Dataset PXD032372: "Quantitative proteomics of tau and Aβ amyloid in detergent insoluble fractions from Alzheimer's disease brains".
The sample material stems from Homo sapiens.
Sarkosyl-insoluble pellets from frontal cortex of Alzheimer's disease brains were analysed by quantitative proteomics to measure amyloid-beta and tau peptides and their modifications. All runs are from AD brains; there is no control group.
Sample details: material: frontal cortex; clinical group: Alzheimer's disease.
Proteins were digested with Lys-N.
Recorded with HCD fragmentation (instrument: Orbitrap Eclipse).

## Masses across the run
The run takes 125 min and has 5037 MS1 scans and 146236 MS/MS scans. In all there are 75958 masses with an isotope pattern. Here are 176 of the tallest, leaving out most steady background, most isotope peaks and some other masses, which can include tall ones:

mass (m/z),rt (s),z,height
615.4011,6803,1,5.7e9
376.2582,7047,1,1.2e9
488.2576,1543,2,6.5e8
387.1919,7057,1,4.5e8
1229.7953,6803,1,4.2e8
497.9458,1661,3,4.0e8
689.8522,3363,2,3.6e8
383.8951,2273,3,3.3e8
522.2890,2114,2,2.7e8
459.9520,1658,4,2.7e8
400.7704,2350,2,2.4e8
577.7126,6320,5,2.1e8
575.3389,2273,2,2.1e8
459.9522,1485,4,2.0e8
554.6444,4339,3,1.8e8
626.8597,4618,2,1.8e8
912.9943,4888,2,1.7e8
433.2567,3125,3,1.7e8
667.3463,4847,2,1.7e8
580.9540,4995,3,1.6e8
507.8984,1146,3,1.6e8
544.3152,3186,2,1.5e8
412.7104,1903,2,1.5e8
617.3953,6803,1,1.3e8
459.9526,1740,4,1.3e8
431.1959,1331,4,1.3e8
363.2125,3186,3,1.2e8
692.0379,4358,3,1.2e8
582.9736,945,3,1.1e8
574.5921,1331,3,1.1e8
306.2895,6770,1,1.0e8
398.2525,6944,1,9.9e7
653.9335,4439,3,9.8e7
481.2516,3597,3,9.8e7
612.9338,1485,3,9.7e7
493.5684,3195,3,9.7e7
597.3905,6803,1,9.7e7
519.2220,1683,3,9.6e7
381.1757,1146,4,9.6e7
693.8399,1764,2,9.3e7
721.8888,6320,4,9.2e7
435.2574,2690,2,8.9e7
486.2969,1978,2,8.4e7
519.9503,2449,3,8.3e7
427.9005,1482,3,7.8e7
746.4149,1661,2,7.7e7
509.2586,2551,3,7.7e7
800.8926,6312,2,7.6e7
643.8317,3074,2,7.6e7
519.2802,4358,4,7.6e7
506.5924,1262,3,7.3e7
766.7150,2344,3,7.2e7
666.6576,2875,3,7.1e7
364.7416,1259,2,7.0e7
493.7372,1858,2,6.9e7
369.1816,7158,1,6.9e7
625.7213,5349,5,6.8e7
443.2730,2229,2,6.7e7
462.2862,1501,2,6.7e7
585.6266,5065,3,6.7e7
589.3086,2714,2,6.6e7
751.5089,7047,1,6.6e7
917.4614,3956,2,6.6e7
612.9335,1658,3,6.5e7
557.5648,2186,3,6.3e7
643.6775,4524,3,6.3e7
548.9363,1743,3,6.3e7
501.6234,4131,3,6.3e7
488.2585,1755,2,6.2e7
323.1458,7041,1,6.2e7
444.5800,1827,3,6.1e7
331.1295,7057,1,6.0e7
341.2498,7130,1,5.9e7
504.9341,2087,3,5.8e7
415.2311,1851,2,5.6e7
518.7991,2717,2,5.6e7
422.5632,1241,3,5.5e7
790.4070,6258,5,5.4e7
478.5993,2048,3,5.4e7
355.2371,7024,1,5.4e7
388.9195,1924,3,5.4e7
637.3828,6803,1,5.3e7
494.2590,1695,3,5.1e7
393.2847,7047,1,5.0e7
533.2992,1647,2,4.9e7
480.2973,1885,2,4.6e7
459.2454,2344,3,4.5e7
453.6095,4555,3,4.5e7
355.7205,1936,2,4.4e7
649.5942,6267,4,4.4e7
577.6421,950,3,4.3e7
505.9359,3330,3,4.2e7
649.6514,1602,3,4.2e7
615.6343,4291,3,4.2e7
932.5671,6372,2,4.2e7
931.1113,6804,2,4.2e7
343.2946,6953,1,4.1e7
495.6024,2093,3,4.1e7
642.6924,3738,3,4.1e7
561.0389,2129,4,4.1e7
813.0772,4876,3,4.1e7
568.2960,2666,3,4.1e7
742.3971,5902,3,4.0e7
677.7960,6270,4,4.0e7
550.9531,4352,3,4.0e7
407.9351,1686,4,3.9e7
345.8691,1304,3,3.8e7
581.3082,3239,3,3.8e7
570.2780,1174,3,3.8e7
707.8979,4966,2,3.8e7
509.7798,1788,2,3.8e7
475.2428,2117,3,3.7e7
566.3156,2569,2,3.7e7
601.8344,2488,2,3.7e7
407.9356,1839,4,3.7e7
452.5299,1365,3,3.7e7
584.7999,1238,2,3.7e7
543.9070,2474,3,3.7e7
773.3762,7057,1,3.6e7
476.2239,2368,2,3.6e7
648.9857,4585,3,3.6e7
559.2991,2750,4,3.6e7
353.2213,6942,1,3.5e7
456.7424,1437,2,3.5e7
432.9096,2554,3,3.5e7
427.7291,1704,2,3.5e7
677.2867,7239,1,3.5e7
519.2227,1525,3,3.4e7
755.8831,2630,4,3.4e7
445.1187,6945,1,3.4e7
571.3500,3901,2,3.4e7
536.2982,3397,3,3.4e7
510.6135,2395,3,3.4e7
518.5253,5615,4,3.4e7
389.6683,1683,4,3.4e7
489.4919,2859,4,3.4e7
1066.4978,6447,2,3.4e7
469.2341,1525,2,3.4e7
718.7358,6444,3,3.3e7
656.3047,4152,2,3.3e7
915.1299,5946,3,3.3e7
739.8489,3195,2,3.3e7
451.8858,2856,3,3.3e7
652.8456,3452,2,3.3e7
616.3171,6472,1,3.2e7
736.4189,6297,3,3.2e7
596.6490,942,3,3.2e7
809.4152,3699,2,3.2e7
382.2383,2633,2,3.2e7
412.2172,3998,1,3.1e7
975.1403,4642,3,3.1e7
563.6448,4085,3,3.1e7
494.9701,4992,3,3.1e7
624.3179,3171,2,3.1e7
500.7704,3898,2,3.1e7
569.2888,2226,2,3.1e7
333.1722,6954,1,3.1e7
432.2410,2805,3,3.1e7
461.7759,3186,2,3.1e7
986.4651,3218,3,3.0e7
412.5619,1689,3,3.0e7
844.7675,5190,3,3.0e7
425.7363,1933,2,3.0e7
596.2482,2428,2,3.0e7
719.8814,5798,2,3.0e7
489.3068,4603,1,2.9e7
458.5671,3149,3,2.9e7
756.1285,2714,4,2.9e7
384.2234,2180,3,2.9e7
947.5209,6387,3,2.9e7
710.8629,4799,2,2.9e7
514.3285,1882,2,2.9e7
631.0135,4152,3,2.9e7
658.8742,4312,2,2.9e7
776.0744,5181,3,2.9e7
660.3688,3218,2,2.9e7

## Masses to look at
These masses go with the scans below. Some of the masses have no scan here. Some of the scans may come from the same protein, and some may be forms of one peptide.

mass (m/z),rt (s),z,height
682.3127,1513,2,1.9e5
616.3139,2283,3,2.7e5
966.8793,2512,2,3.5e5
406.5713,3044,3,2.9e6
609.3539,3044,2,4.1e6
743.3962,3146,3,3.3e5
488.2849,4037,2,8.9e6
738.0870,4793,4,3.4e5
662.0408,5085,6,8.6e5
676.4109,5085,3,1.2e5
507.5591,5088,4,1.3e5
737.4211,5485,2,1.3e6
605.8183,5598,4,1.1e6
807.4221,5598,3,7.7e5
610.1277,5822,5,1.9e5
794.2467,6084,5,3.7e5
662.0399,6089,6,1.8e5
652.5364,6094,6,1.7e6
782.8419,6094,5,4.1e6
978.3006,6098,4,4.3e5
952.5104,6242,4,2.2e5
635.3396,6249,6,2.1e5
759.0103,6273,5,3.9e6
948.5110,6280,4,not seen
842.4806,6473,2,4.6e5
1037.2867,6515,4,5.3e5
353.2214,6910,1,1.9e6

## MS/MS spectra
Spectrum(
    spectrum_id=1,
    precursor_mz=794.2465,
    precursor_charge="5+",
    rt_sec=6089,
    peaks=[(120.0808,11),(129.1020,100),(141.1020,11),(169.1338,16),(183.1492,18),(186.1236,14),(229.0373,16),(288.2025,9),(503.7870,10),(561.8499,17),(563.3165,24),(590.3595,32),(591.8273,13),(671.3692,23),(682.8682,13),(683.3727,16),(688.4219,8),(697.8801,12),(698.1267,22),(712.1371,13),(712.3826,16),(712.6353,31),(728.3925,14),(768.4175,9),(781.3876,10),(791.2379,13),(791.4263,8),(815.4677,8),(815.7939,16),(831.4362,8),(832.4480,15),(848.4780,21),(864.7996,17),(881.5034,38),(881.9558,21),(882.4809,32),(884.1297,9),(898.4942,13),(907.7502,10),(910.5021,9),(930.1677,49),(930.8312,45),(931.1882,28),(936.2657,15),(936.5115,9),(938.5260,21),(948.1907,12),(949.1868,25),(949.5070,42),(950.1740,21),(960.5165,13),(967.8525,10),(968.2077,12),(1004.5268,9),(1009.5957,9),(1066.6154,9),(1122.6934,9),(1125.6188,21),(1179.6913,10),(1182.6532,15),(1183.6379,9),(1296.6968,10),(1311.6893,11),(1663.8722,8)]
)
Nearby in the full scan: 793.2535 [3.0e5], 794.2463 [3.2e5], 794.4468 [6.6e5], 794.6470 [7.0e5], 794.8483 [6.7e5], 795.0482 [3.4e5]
Best match: no peptide assigned

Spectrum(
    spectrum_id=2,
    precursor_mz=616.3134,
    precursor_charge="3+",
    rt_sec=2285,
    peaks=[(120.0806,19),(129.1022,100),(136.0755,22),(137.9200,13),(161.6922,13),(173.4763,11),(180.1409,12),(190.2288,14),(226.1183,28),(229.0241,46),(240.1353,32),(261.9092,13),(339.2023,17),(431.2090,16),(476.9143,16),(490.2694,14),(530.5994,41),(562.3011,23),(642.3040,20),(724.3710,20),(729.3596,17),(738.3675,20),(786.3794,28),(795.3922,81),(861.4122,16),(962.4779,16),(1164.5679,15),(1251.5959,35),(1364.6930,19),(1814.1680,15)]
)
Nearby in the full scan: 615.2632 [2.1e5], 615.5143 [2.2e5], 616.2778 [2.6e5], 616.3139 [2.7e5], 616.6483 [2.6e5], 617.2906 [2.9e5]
Best match: KEPQISTTTHYN[Deamidated]RIGT, probability 80% / anything else, probability 20%
Fragment matches: 724.3710 y6, 861.4122 y7, 431.2090 y7++, 962.4779 y8, 1164.5679 y10, 1251.5959 y11, 1364.6930 y12, 795.3922 y14++, 562.3011 b10++, 738.3675 y13-NH3++, 786.3794 y14-H2O++, 240.1353 b2-H2O, 226.1183 internal PQ, 339.2023 internal PQI, 136.0755 imm Y

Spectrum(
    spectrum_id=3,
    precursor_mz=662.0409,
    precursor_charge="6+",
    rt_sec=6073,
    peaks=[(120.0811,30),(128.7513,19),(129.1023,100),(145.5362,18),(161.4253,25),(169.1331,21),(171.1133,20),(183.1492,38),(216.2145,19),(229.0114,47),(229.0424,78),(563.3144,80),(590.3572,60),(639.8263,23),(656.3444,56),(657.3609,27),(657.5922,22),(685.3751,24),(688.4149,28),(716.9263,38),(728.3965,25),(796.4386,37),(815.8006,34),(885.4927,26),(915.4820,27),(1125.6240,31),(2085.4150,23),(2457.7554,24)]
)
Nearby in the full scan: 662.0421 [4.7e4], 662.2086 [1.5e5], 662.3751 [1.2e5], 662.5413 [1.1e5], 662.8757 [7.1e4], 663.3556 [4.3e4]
Best match: KVLD[Carbamidomethyl]SGAPIKIPVGPETLGRIMNVIGEPIDERGPIKT, probability 30% / [Carbamidomethyl]-KVLDSGAPIKIPVGPETLGRIMNVIGEPIDERGPIKT, probability 5% / anything else, probability 65%
Same sequence; the site is what is uncertain.
Fragment matches for the first candidate: 915.4820 y8, 1125.6240 y10, 563.3144 y10++, 656.3444 y12++, 657.3609 b6, 728.3965 b7, 590.3572 b11++, 688.4149 b13++, 716.9263 b14++

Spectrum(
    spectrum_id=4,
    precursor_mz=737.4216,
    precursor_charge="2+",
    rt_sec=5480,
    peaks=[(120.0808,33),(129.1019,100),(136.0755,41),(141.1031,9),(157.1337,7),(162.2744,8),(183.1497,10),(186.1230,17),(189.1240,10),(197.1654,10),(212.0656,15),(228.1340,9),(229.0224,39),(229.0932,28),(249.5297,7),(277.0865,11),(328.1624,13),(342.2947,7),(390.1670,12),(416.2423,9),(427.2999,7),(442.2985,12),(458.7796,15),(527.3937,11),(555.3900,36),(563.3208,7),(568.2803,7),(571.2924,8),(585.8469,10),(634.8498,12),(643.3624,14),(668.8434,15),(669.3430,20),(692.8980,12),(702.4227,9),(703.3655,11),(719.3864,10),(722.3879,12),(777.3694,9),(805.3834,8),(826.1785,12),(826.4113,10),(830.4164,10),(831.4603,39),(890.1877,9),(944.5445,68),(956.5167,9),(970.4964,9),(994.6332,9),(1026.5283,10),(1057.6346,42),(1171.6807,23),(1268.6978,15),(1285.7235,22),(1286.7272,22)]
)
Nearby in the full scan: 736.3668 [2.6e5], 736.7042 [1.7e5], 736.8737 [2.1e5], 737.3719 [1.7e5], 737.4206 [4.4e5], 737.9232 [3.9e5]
Best match: KTVLIM[Oxidation]ELINNVA, probability 99%
Fragment matches: 189.1240 y2, 442.2985 b4, 555.3900 b5, 702.4227 b6, 831.4603 b7, 416.2423 b7++, 944.5445 b8, 1057.6346 b9, 1171.6807 b10, 1285.7235 b11, 643.3624 b11++, 692.8980 b12++, 1268.6978 b11-NH3, 634.8498 b11-NH3++, 527.3937 a5, 328.1624 internal NNV, 390.1670 internal IM[Oxidation]E, 1286.7272 b11 M+1

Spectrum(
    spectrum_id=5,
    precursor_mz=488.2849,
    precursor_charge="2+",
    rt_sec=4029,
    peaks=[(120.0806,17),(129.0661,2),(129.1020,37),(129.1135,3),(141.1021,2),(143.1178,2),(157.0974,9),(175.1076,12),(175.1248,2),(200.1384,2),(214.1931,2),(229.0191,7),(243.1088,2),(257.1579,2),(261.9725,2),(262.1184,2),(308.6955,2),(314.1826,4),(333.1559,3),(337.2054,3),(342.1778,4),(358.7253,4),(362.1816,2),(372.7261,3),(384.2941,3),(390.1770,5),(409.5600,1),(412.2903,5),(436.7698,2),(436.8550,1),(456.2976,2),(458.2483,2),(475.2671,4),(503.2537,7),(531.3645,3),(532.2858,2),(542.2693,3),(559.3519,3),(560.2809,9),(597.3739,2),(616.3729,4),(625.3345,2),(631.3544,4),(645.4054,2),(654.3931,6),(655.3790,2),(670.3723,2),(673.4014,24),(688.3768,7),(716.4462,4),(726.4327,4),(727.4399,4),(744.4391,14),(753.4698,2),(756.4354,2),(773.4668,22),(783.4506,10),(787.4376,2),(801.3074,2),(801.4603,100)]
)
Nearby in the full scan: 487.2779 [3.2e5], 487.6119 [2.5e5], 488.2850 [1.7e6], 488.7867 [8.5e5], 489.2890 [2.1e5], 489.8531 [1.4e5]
Best match: KIGLFGGAGVG, probability 99%
Fragment matches: 175.1076 y2, 412.2903 b4, 559.3519 b5, 616.3729 b6, 308.6955 b6++, 673.4014 b7, 337.2054 b7++, 744.4391 b8, 372.7261 b8++, 801.4603 b9, 157.0974 y2-H2O, 726.4327 b8-H2O, 783.4506 b9-H2O, 214.1931 a2, 384.2941 a4, 531.3645 a5, 645.4054 a7, 716.4462 a8, 773.4668 a9, 129.0661 internal GA, 243.1088 internal GGAG, 262.1184 internal FGG, 333.1559 internal FGGA, 120.0806 imm F

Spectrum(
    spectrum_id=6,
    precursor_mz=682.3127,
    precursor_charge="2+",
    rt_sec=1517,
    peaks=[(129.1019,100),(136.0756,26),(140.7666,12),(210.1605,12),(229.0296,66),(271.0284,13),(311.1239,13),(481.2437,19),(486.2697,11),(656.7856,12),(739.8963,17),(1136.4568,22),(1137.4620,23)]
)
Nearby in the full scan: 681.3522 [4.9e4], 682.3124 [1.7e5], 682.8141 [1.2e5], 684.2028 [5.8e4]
Best match: KVTASDKYC[Carbamidomethyl]YE, probability 60% / anything else, probability 40%
Fragment matches: 311.1239 y2, 1136.4568 y9, 210.1605 b2-H2O, 136.0756 imm Y, 1137.4620 y9 M+1

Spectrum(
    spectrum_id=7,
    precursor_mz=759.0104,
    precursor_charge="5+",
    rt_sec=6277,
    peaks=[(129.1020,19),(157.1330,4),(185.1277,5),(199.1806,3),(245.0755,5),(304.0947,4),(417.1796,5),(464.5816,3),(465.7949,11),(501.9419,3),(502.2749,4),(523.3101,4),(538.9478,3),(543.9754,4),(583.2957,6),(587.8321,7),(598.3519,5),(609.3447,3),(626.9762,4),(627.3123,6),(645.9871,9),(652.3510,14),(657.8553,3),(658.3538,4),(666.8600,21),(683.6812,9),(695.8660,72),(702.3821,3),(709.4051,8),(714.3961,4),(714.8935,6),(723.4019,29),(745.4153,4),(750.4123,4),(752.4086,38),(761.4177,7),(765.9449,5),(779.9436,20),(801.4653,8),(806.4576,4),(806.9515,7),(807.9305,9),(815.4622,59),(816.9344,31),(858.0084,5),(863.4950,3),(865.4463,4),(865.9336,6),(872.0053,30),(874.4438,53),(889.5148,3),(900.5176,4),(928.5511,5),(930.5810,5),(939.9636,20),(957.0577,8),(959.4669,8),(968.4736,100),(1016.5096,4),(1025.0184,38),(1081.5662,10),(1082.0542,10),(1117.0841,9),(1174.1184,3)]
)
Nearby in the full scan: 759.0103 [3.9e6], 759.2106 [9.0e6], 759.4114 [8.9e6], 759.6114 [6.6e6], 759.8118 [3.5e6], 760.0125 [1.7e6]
Best match: KILQDYKSLQDIIAILGMDELSEEDKLTVSRAR, probability 99%
Fragment matches: 930.5810 y8, 465.7949 y8++, 523.3101 y9++, 587.8321 y10++, 652.3510 y11++, 695.8660 y12++, 752.4086 y13++, 501.9419 y13+++, 816.9344 y14++, 874.4438 y15++, 583.2957 y15+++, 939.9636 y16++, 626.9762 y16+++, 968.4736 y17++, 645.9871 y17+++, 1025.0184 y18++, 683.6812 y18+++, 1081.5662 y19++, 1117.0841 y20++, 598.3519 b5, 761.4177 b6, 889.5148 b7, 609.3447 b10++, 666.8600 b11++, 723.4019 b12++, 779.9436 b13++, 815.4622 b14++, 543.9754 b14+++, 872.0053 b15++, 928.5511 b16++, 957.0577 b17++, 807.9305 y14-H2O++, 865.4463 y15-H2O++, 865.9336 y15-NH3++, 959.4669 y17-H2O++, 1016.5096 y18-NH3++, 657.8553 b11-H2O++, 658.3538 b11-NH3++, 714.3961 b12-H2O++, 714.8935 b12-NH3++, 806.4576 b14-H2O++, 806.9515 b14-NH3++, 863.4950 b15-NH3++, 157.1330 internal IA-CO, 185.1277 internal IA, 245.0755 internal DE, 304.0947 internal GMD, 417.1796 internal LGMD, 502.2749 y13+++ M+1, 627.3123 y16+++ M+1

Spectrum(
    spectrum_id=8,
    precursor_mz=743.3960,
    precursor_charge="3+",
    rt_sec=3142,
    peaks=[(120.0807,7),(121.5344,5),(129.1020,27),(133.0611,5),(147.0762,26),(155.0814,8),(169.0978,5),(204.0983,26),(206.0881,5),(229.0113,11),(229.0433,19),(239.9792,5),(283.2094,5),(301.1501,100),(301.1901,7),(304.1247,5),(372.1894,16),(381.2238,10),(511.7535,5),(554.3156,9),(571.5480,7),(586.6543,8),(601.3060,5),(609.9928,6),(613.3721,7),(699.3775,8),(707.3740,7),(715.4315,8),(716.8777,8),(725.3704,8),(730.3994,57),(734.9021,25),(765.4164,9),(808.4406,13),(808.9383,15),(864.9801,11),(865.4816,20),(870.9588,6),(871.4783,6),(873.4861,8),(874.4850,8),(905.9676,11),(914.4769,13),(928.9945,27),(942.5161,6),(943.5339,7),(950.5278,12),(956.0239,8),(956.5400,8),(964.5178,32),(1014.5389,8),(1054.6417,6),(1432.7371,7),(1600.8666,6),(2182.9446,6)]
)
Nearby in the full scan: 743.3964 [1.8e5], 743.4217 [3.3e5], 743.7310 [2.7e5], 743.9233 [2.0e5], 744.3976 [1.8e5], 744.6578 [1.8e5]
Best match: KSLPAPVAQRPDSPGGGLQAPGQ, probability 90%
Fragment matches: 147.0762 y1, 204.0983 y2, 301.1501 y3, 372.1894 y4, 808.4406 b17++, 864.9801 b18++, 928.9945 b19++, 964.5178 b20++, 956.0239 b20-NH3++, 808.9383 b17++ M+1, 865.4816 b18++ M+1

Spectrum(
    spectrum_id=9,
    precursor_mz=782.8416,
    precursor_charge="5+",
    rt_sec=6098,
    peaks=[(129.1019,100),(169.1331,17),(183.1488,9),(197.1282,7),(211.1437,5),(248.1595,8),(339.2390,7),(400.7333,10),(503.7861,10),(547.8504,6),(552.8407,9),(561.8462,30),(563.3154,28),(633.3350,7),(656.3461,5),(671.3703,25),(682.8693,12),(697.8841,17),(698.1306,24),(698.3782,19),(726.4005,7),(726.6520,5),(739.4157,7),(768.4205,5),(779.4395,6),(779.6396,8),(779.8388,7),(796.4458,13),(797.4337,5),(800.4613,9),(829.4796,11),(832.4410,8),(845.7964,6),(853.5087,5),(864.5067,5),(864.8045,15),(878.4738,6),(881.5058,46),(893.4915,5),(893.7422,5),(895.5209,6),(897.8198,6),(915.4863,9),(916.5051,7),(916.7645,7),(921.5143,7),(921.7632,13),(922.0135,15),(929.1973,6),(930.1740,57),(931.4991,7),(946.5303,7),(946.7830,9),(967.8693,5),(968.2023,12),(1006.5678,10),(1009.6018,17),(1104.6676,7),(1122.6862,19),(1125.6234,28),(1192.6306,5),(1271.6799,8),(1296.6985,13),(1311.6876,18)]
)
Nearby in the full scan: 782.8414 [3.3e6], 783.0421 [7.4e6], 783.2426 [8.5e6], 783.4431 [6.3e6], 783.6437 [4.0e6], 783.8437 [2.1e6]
Best match: KVLDSGAPIKIPVGPETLGRIMNVIGEPIDERGPIKT, probability 90%
Fragment matches: 248.1595 y2, 800.4613 y7, 400.7333 y7++, 915.4863 y8, 1125.6234 y10, 563.3154 y10++, 1311.6876 y12, 656.3461 y12++, 845.7964 y23+++, 1296.6985 y24++, 864.8045 y24+++, 897.8198 y25+++, 930.1740 y26+++, 967.8693 y27+++, 671.3703 b7, 768.4205 b8, 881.5058 b9, 1009.6018 b10, 1122.6862 b11, 561.8462 b11++, 796.4458 b23+++, 829.4796 b24+++, 929.1973 b27+++, 211.1437 b2-NH3, 1104.6676 b11-H2O, 552.8407 b11-H2O++, 1006.5678 b20-NH3++, 853.5087 a9, 779.4395 p-NH3^5, 169.1331 internal PV-CO, 197.1282 internal PV, 339.2390 internal PIK, 779.6396 p-NH3^5 M+1, 779.8388 p-NH3^5 M+2, 968.2023 y27+++ M+1

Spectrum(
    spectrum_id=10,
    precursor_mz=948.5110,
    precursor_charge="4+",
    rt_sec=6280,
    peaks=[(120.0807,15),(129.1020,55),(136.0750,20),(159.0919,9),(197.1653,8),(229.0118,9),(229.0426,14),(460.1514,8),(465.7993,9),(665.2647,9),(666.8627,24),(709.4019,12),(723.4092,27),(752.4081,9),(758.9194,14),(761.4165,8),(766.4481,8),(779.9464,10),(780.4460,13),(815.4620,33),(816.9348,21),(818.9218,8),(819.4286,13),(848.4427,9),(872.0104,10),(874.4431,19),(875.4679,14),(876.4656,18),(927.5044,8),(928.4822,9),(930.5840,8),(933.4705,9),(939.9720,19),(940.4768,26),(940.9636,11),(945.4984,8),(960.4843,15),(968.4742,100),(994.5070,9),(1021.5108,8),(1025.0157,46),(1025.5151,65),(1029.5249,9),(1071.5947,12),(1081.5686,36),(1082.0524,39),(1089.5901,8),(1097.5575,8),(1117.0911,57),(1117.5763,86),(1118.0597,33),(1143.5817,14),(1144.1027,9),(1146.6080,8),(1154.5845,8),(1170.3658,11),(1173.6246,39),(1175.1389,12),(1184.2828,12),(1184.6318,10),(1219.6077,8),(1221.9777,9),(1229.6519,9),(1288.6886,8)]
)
Same neutral mass as scan 7, at another charge and at about the same time. Shared peaks include scan 7's y13++, y14++, y15++, y16++, y17++, y18++, y19++ and y20++.
Best match: KILQDYKSLQDIIAILGMDELSEEDKLTVSRAR, probability 90%
Fragment matches: 930.5840 y8, 465.7993 y8++, 752.4081 y13++, 816.9348 y14++, 874.4431 y15++, 939.9720 y16++, 968.4742 y17++, 1025.0157 y18++, 1081.5686 y19++, 1117.0911 y20++, 1173.6246 y21++, 761.4165 b6, 666.8627 b11++, 723.4092 b12++, 779.9464 b13++, 815.4620 b14++, 872.0104 b15++, 1071.5947 b19-NH3++, 136.0750 imm Y, 780.4460 b13++ M+1, 940.4768 y16++ M+1, 1025.5151 y18++ M+1

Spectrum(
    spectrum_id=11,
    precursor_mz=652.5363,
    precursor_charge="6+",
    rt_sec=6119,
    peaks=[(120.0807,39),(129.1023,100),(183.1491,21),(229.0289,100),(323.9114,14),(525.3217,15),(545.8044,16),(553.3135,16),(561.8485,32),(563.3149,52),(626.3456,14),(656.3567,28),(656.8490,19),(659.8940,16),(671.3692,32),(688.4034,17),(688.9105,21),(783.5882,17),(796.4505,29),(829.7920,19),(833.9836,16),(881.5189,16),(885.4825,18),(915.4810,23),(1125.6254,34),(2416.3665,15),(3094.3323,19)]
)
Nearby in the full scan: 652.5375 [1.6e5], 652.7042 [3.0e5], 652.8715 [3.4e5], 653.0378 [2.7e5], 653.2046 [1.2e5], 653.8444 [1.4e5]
The same neutral mass as scan 9, in a different charge state and at about the same time. Shared peaks include scan 9's b7, b9, b11++, b23+++, y8, y10, y10++ and y12++.
Best match: KVLDSGAPIKIPVGPETLGRIMNVIGEPIDERGPIKT, probability 60% / anything else, probability 40%
Fragment matches: 915.4810 y8, 1125.6254 y10, 563.3149 y10++, 656.3567 y12++, 671.3692 b7, 881.5189 b9, 561.8485 b11++, 796.4505 b23+++

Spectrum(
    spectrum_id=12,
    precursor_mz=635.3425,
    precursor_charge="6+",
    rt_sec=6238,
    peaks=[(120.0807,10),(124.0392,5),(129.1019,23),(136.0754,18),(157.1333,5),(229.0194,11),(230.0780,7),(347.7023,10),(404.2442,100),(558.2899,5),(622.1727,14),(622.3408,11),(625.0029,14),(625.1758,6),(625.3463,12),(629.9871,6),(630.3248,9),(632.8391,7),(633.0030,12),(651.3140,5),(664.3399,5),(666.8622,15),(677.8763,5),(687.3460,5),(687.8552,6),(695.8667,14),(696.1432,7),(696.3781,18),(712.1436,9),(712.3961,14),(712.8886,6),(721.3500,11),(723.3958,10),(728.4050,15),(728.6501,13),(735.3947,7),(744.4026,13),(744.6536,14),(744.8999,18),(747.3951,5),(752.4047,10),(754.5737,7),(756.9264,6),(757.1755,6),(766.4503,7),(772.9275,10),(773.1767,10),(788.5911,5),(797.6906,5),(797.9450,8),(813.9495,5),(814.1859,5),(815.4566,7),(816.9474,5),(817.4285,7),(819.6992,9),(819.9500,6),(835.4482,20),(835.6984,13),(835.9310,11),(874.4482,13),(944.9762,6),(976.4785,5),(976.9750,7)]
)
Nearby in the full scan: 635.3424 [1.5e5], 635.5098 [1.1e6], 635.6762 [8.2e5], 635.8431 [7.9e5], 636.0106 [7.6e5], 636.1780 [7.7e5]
Relative to scan 7, this peptide measures about 16.00 Da heavier. The peaks in common include scan 7's b11++, b12++, b14++, y12++, y13++, y14++ and y15++. Moved by the same mass, divided by the ion's charge: that scan's y17++ to 976.4785, y17+++ to 651.3140.
Best match: KILQDYKSLQDIIAILGM[Oxidation]DELSEEDKLTVSRAR, probability 90%
Fragment matches: 695.8667 y12++, 752.4047 y13++, 816.9474 y14++, 874.4482 y15++, 976.4785 y17++, 651.3140 y17+++, 666.8622 b11++, 723.3958 b12++, 815.4566 b14++, 835.4482 b22+++, 687.3460 y12-NH3++, 744.4026 b6-NH3, 136.0754 imm Y, 976.9750 y17++ M+1

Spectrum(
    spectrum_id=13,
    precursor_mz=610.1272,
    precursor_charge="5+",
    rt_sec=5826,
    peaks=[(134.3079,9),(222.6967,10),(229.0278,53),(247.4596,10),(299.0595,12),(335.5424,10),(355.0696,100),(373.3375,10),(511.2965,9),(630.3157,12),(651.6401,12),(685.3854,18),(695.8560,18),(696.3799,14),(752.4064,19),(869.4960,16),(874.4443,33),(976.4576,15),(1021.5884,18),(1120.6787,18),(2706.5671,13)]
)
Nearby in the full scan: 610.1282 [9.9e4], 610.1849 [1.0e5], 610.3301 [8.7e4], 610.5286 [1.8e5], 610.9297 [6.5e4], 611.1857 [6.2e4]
Compared with scan 12, the neutral mass is about 760.41 Da lighter. The peaks in common include scan 12's y12++, y13++, y15++ and y17++.
Best match: KSLQDIIAILGM[Oxidation]DELSEEDKLTVSRAR, probability 60% / anything else, probability 40%
Fragment matches: 695.8560 y12++, 752.4064 y13++, 874.4443 y15++, 976.4576 y17++, 685.3854 b6, 869.4960 b8

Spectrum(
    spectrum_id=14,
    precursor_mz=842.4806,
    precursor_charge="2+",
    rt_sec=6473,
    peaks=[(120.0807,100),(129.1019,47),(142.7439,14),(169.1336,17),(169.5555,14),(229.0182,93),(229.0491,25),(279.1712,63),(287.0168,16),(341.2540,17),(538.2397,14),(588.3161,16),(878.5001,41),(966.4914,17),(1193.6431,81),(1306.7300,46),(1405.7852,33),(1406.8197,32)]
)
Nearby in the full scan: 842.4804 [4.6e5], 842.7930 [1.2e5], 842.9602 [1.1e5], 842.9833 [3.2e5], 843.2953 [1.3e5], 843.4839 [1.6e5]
Best match: KVLPDPEVISDLVFL, probability 90%
Fragment matches: 279.1712 y2, 341.2540 b3, 878.5001 b8, 1193.6431 b11, 1306.7300 b12, 1405.7852 b13, 588.3161 b11-H2O++, 120.0807 imm F

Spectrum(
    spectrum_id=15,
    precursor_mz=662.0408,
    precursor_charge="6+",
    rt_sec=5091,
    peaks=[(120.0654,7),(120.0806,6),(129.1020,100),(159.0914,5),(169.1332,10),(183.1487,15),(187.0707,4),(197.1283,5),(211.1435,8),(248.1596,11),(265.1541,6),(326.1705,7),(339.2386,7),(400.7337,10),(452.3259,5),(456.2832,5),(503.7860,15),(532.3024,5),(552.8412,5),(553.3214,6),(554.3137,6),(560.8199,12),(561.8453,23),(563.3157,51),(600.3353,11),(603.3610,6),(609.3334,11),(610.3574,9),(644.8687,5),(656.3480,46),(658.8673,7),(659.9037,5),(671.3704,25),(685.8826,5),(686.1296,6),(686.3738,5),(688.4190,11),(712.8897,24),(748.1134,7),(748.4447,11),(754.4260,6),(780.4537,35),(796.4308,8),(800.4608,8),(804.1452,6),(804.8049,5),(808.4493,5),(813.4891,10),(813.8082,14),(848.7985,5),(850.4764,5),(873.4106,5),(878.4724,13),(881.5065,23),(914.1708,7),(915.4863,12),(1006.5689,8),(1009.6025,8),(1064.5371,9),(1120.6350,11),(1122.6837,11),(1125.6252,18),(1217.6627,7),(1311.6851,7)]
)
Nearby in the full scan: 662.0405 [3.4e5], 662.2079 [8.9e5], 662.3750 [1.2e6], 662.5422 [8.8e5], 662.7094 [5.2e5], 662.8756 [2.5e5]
Best match: not identified

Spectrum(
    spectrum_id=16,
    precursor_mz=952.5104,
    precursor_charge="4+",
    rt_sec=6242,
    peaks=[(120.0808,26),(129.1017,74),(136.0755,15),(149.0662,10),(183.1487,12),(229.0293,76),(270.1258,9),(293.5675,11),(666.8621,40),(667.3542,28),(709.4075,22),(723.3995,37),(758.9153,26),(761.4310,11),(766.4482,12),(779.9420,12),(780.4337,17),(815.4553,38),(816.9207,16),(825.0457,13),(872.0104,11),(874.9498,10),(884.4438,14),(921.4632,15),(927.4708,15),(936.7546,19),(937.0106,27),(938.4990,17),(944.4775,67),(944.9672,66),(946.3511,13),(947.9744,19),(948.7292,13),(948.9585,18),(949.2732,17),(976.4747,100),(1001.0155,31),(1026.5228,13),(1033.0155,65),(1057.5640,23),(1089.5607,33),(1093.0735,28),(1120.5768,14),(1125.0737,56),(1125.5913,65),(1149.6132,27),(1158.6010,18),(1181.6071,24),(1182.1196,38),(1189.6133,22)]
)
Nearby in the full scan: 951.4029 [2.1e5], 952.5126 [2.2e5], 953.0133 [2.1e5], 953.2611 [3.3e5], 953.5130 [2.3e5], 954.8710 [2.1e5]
The same neutral mass as scan 12, at another charge and at about the same time. Recurring here: that scan's b11++, b12++, b14++ and y17++.
Best match: KILQDYKSLQDIIAILGM[Oxidation]DELSEEDKLTVSRAR, probability 90%
Fragment matches: 816.9207 y14++, 947.9744 y16++, 976.4747 y17++, 1033.0155 y18++, 1089.5607 y19++, 1125.0737 y20++, 1181.6071 y21++, 761.4310 b6, 666.8621 b11++, 723.3995 b12++, 779.9420 b13++, 815.4553 b14++, 872.0104 b15++, 921.4632 b24+++, 944.4775 y17-CH4SO++, 1001.0155 y18-CH4SO++, 1057.5640 y19-CH4SO++, 1093.0735 y20-CH4SO++, 1149.6132 y21-CH4SO++, 136.0755 imm Y

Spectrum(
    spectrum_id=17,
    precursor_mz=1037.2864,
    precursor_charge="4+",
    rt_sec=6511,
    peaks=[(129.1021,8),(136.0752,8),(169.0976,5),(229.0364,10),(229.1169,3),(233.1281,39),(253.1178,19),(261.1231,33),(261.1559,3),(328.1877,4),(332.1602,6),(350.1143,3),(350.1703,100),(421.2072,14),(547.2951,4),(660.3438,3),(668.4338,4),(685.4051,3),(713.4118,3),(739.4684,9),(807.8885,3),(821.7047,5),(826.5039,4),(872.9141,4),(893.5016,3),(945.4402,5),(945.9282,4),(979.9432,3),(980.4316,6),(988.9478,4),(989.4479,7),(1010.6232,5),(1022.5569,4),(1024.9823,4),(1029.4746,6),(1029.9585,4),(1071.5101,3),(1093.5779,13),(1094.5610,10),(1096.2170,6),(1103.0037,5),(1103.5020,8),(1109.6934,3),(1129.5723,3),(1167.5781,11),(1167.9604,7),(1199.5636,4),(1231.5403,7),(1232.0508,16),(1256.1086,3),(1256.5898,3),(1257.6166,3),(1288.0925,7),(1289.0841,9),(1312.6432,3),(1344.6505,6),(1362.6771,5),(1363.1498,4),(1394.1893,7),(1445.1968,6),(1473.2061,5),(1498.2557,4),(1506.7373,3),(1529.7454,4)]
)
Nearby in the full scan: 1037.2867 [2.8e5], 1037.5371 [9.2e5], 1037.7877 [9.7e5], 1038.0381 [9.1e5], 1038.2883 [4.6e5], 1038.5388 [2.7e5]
Best match: KQFAPIHAEAPEFM[Oxidation]EM[Oxidation]SVEQEILVTGIKVVDLLAPYA, probability 90%
Fragment matches: 253.1178 y2, 350.1703 y3, 421.2072 y4, 685.4051 b6, 893.5016 b8, 1022.5569 b9, 1093.5779 b10, 547.2951 b10++, 660.3438 b12++, 945.4402 b16++, 988.9478 b17++, 1103.0037 b19++, 1231.5403 b21++, 1288.0925 b22++, 1344.6505 b23++, 1394.1893 b24++, 1473.2061 b26++, 1529.7454 b27++, 332.1602 y3-H2O, 979.9432 b17-H2O++, 980.4316 b17-NH3++, 1029.4746 b18-H2O++, 1029.9585 b18-NH3++, 169.0976 internal AP, 229.1169 internal VE, 233.1281 internal PY-CO, 261.1231 internal PY, 328.1877 internal VDL, 136.0752 imm Y, 989.4479 b17++ M+1, 1103.5020 b19++ M+1, 1232.0508 b21++ M+1

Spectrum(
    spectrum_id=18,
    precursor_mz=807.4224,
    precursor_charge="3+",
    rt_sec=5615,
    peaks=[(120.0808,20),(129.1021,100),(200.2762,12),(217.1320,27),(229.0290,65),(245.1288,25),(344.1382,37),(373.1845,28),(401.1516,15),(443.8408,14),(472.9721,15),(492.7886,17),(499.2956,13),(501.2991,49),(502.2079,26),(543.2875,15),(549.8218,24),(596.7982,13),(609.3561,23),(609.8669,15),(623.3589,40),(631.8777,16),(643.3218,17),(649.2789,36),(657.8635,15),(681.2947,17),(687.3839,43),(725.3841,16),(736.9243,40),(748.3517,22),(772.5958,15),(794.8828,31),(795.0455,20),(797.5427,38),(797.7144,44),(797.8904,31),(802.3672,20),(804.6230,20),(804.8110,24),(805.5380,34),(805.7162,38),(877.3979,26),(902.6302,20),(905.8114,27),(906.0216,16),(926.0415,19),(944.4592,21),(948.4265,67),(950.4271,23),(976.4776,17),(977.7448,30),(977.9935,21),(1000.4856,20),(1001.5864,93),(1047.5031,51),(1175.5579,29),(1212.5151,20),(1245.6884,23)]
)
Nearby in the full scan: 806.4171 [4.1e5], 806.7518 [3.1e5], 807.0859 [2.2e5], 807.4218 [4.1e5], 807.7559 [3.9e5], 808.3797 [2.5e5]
Best match: KIQRFLSQPFQVAEVFTGHMG, probability 99%
Fragment matches: 344.1382 y3, 502.2079 y5, 649.2789 y6, 748.3517 y7, 877.3979 y8, 948.4265 y9, 1047.5031 y10, 1175.5579 y11, 1001.5864 b8, 501.2991 b8++, 549.8218 b9++, 1245.6884 b10, 623.3589 b10++, 687.3839 b11++, 736.9243 b12++, 492.7886 b8-NH3++, 373.1845 internal QPF, 120.0808 imm F

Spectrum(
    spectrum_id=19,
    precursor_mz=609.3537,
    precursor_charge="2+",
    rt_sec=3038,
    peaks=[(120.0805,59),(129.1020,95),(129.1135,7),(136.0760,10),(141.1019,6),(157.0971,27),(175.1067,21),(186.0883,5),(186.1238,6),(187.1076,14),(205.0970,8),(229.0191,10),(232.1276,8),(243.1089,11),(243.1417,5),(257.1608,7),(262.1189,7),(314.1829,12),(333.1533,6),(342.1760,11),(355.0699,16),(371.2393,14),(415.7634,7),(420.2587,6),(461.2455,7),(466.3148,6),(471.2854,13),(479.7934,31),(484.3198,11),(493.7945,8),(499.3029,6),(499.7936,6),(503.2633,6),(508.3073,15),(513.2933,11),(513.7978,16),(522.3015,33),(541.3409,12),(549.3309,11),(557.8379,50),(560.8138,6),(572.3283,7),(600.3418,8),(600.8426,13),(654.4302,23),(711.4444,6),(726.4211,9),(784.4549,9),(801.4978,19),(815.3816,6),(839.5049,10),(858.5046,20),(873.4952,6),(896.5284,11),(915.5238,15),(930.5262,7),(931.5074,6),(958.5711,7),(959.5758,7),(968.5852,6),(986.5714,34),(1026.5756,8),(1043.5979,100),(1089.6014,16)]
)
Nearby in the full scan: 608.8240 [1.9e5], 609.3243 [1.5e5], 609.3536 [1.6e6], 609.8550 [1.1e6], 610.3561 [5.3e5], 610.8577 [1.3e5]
Against scan 5, the neutral mass is about 242.14 Da heavier. The peaks in common include scan 5's y2. Shifted by that mass: scan 5's b4 to 654.4302 (b7 here), b5 to 801.4978 (b8 here), b6 to 858.5046 (b9 here), b7 to 915.5238 (b10 here), b8 to 986.5714 (b11 here).
Best match: KGGKIGLFGGAGVG, probability 99%
Fragment matches: 175.1067 y2, 232.1276 y3, 1089.6014 y13, 186.1238 b2, 243.1417 b3, 371.2393 b4, 484.3198 b5, 541.3409 b6, 654.4302 b7, 801.4978 b8, 858.5046 b9, 915.5238 b10, 986.5714 b11, 493.7945 b11++, 1043.5979 b12, 522.3015 b12++, 157.0971 y2-H2O, 466.3148 b5-H2O, 968.5852 b11-H2O, 1026.5756 b12-NH3, 513.2933 b12-H2O++, 513.7978 b12-NH3++, 600.3418 p-H2O++, 600.8426 p-NH3++, 186.0883 internal GGA, 205.0970 internal FG, 243.1089 internal GGAG, 262.1189 internal FGG, 333.1533 internal FGGA, 120.0805 imm F

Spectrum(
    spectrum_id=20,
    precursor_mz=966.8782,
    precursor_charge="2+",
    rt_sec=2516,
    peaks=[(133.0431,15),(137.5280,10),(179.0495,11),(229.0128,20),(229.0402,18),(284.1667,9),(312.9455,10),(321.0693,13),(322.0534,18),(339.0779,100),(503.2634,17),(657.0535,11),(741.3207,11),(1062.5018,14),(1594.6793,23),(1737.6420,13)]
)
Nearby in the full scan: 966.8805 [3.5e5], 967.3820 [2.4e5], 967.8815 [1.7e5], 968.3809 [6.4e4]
Best match: KC[Carbamidomethyl]TLTQDSQC[Carbamidomethyl]SDGLC[Carbamidomethyl]C[Carbamidomethyl], probability 90%
Fragment matches: 179.0495 y1, 339.0779 y2, 503.2634 b4, 1594.6793 b14, 321.0693 y2-H2O, 133.0431 imm C(cam)

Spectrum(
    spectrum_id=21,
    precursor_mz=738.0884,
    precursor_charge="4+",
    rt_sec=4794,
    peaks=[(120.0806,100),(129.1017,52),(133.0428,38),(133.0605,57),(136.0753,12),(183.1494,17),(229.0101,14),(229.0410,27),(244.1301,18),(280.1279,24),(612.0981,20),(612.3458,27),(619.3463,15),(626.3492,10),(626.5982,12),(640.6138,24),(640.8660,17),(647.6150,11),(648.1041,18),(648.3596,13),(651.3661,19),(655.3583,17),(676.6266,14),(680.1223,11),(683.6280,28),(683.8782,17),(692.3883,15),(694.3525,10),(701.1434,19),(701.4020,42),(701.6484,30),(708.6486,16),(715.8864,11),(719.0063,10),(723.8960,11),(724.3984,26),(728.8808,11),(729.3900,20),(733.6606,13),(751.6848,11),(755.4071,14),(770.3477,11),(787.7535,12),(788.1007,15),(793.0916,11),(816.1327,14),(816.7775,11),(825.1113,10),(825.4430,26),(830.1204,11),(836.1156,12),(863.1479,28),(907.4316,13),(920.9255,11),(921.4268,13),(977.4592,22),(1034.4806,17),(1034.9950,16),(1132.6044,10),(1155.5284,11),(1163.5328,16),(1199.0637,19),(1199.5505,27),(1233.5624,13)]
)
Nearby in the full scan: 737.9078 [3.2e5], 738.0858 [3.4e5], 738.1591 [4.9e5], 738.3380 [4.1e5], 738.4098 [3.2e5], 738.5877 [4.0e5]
Best match: KKFTQC[Carbamidomethyl]NIEEYHDFLNSGGGAC[Carbamidomethyl]LFN, probability 90%
Fragment matches: 133.0605 y1, 280.1279 y2, 129.1017 b2++, 907.4316 b7, 920.9255 b14++, 977.4592 b15++, 1034.4806 b16++, 719.0063 b17+++, 1163.5328 b20++, 1199.0637 b21++, 120.0806 imm F, 133.0428 imm C(cam), 136.0753 imm Y, 921.4268 b14++ M+1

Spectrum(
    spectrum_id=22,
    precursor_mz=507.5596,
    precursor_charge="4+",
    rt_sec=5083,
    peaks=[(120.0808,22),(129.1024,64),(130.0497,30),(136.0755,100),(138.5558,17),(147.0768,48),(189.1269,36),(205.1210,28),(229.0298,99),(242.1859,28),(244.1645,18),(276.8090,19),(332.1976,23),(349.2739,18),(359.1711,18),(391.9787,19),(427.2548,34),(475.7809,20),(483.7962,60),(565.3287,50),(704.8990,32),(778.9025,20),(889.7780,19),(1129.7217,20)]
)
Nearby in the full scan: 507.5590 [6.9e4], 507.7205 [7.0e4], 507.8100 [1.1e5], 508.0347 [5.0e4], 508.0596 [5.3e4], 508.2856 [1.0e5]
Best match: KRLQQAQLYPIAIFIKP, probability 90%
Fragment matches: 244.1645 y2, 427.2548 b7++, 483.7962 b8++, 565.3287 b9++, 332.1976 internal AIF, 120.0808 imm F, 136.0755 imm Y

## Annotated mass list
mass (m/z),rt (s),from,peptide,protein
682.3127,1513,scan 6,KVTASDKYC[Carbamidomethyl]YE (uncertain),"ADAM22, if the peptide is right"
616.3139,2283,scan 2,KEPQISTTTHYN[Deamidated]RIGT (uncertain),"PTPRZ1, if the peptide is right"
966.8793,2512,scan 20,KC[Carbamidomethyl]TLTQDSQC[Carbamidomethyl]SDGLC[Carbamidomethyl]C[Carbamidomethyl],ADAM22
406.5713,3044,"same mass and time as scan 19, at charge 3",KGGKIGLFGGAGVG,ATP5F1B
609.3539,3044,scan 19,KGGKIGLFGGAGVG,ATP5F1B
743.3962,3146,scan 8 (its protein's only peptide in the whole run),KSLPAPVAQRPDSPGGGLQAPGQ,HABP4 (rests on one peptide)
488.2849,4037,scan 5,KIGLFGGAGVG,ATP5F1B
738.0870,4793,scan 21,KKFTQC[Carbamidomethyl]NIEEYHDFLNSGGGAC[Carbamidomethyl]LFN,ADAM22
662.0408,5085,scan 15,unknown,-
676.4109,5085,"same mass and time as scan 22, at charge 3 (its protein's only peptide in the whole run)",KRLQQAQLYPIAIFIKP,DLG3 (rests on one peptide)
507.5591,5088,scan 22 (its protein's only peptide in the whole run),KRLQQAQLYPIAIFIKP,DLG3 (rests on one peptide)
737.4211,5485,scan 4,KTVLIM[Oxidation]ELINNVA,ATP5F1B
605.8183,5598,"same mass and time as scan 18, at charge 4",KIQRFLSQPFQVAEVFTGHMG,ATP5F1B
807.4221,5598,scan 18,KIQRFLSQPFQVAEVFTGHMG,ATP5F1B
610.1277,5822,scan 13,KSLQDIIAILGM[Oxidation]DELSEEDKLTVSRAR (uncertain),"ATP5F1B, if the peptide is right"
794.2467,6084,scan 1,unknown,-
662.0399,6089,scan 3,KVLD[Carbamidomethyl]SGAPIKIPVGPETLGRIMNVIGEPIDERGPIKT (only a guess),"ATP5F1B, if the peptide is right"
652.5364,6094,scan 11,KVLDSGAPIKIPVGPETLGRIMNVIGEPIDERGPIKT (uncertain),"ATP5F1B, if the peptide is right"
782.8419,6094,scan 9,KVLDSGAPIKIPVGPETLGRIMNVIGEPIDERGPIKT,ATP5F1B
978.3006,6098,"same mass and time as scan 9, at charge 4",KVLDSGAPIKIPVGPETLGRIMNVIGEPIDERGPIKT,ATP5F1B
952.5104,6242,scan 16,KILQDYKSLQDIIAILGM[Oxidation]DELSEEDKLTVSRAR,ATP5F1B
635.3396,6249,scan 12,KILQDYKSLQDIIAILGM[Oxidation]DELSEEDKLTVSRAR,ATP5F1B
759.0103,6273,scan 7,KILQDYKSLQDIIAILGMDELSEEDKLTVSRAR,ATP5F1B
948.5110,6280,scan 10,KILQDYKSLQDIIAILGMDELSEEDKLTVSRAR,ATP5F1B
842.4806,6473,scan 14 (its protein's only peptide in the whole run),KVLPDPEVISDLVFL,NEO1 (rests on one peptide)
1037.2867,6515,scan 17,KQFAPIHAEAPEFM[Oxidation]EM[Oxidation]SVEQEILVTGIKVVDLLAPYA,ATP5F1B
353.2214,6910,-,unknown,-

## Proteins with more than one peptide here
- Scans 4, 5, 7, 9, 10, 12, 16, 17, 18 and 19: 7 peptides of ATP synthase F(1) complex subunit beta, mitochondrial (ATP5F1B, P06576). These scans cover residues 124-224 and 426-479 of its 529 residues. Scans 3, 11 and 13 may belong here too.
- Scans 20 and 21: 2 peptides of Disintegrin and metalloproteinase domain-containing protein 22 (ADAM22, Q9P0K1). These scans cover residues 412-436 and 476-491 of its 906 residues. Scan 6 may belong here too.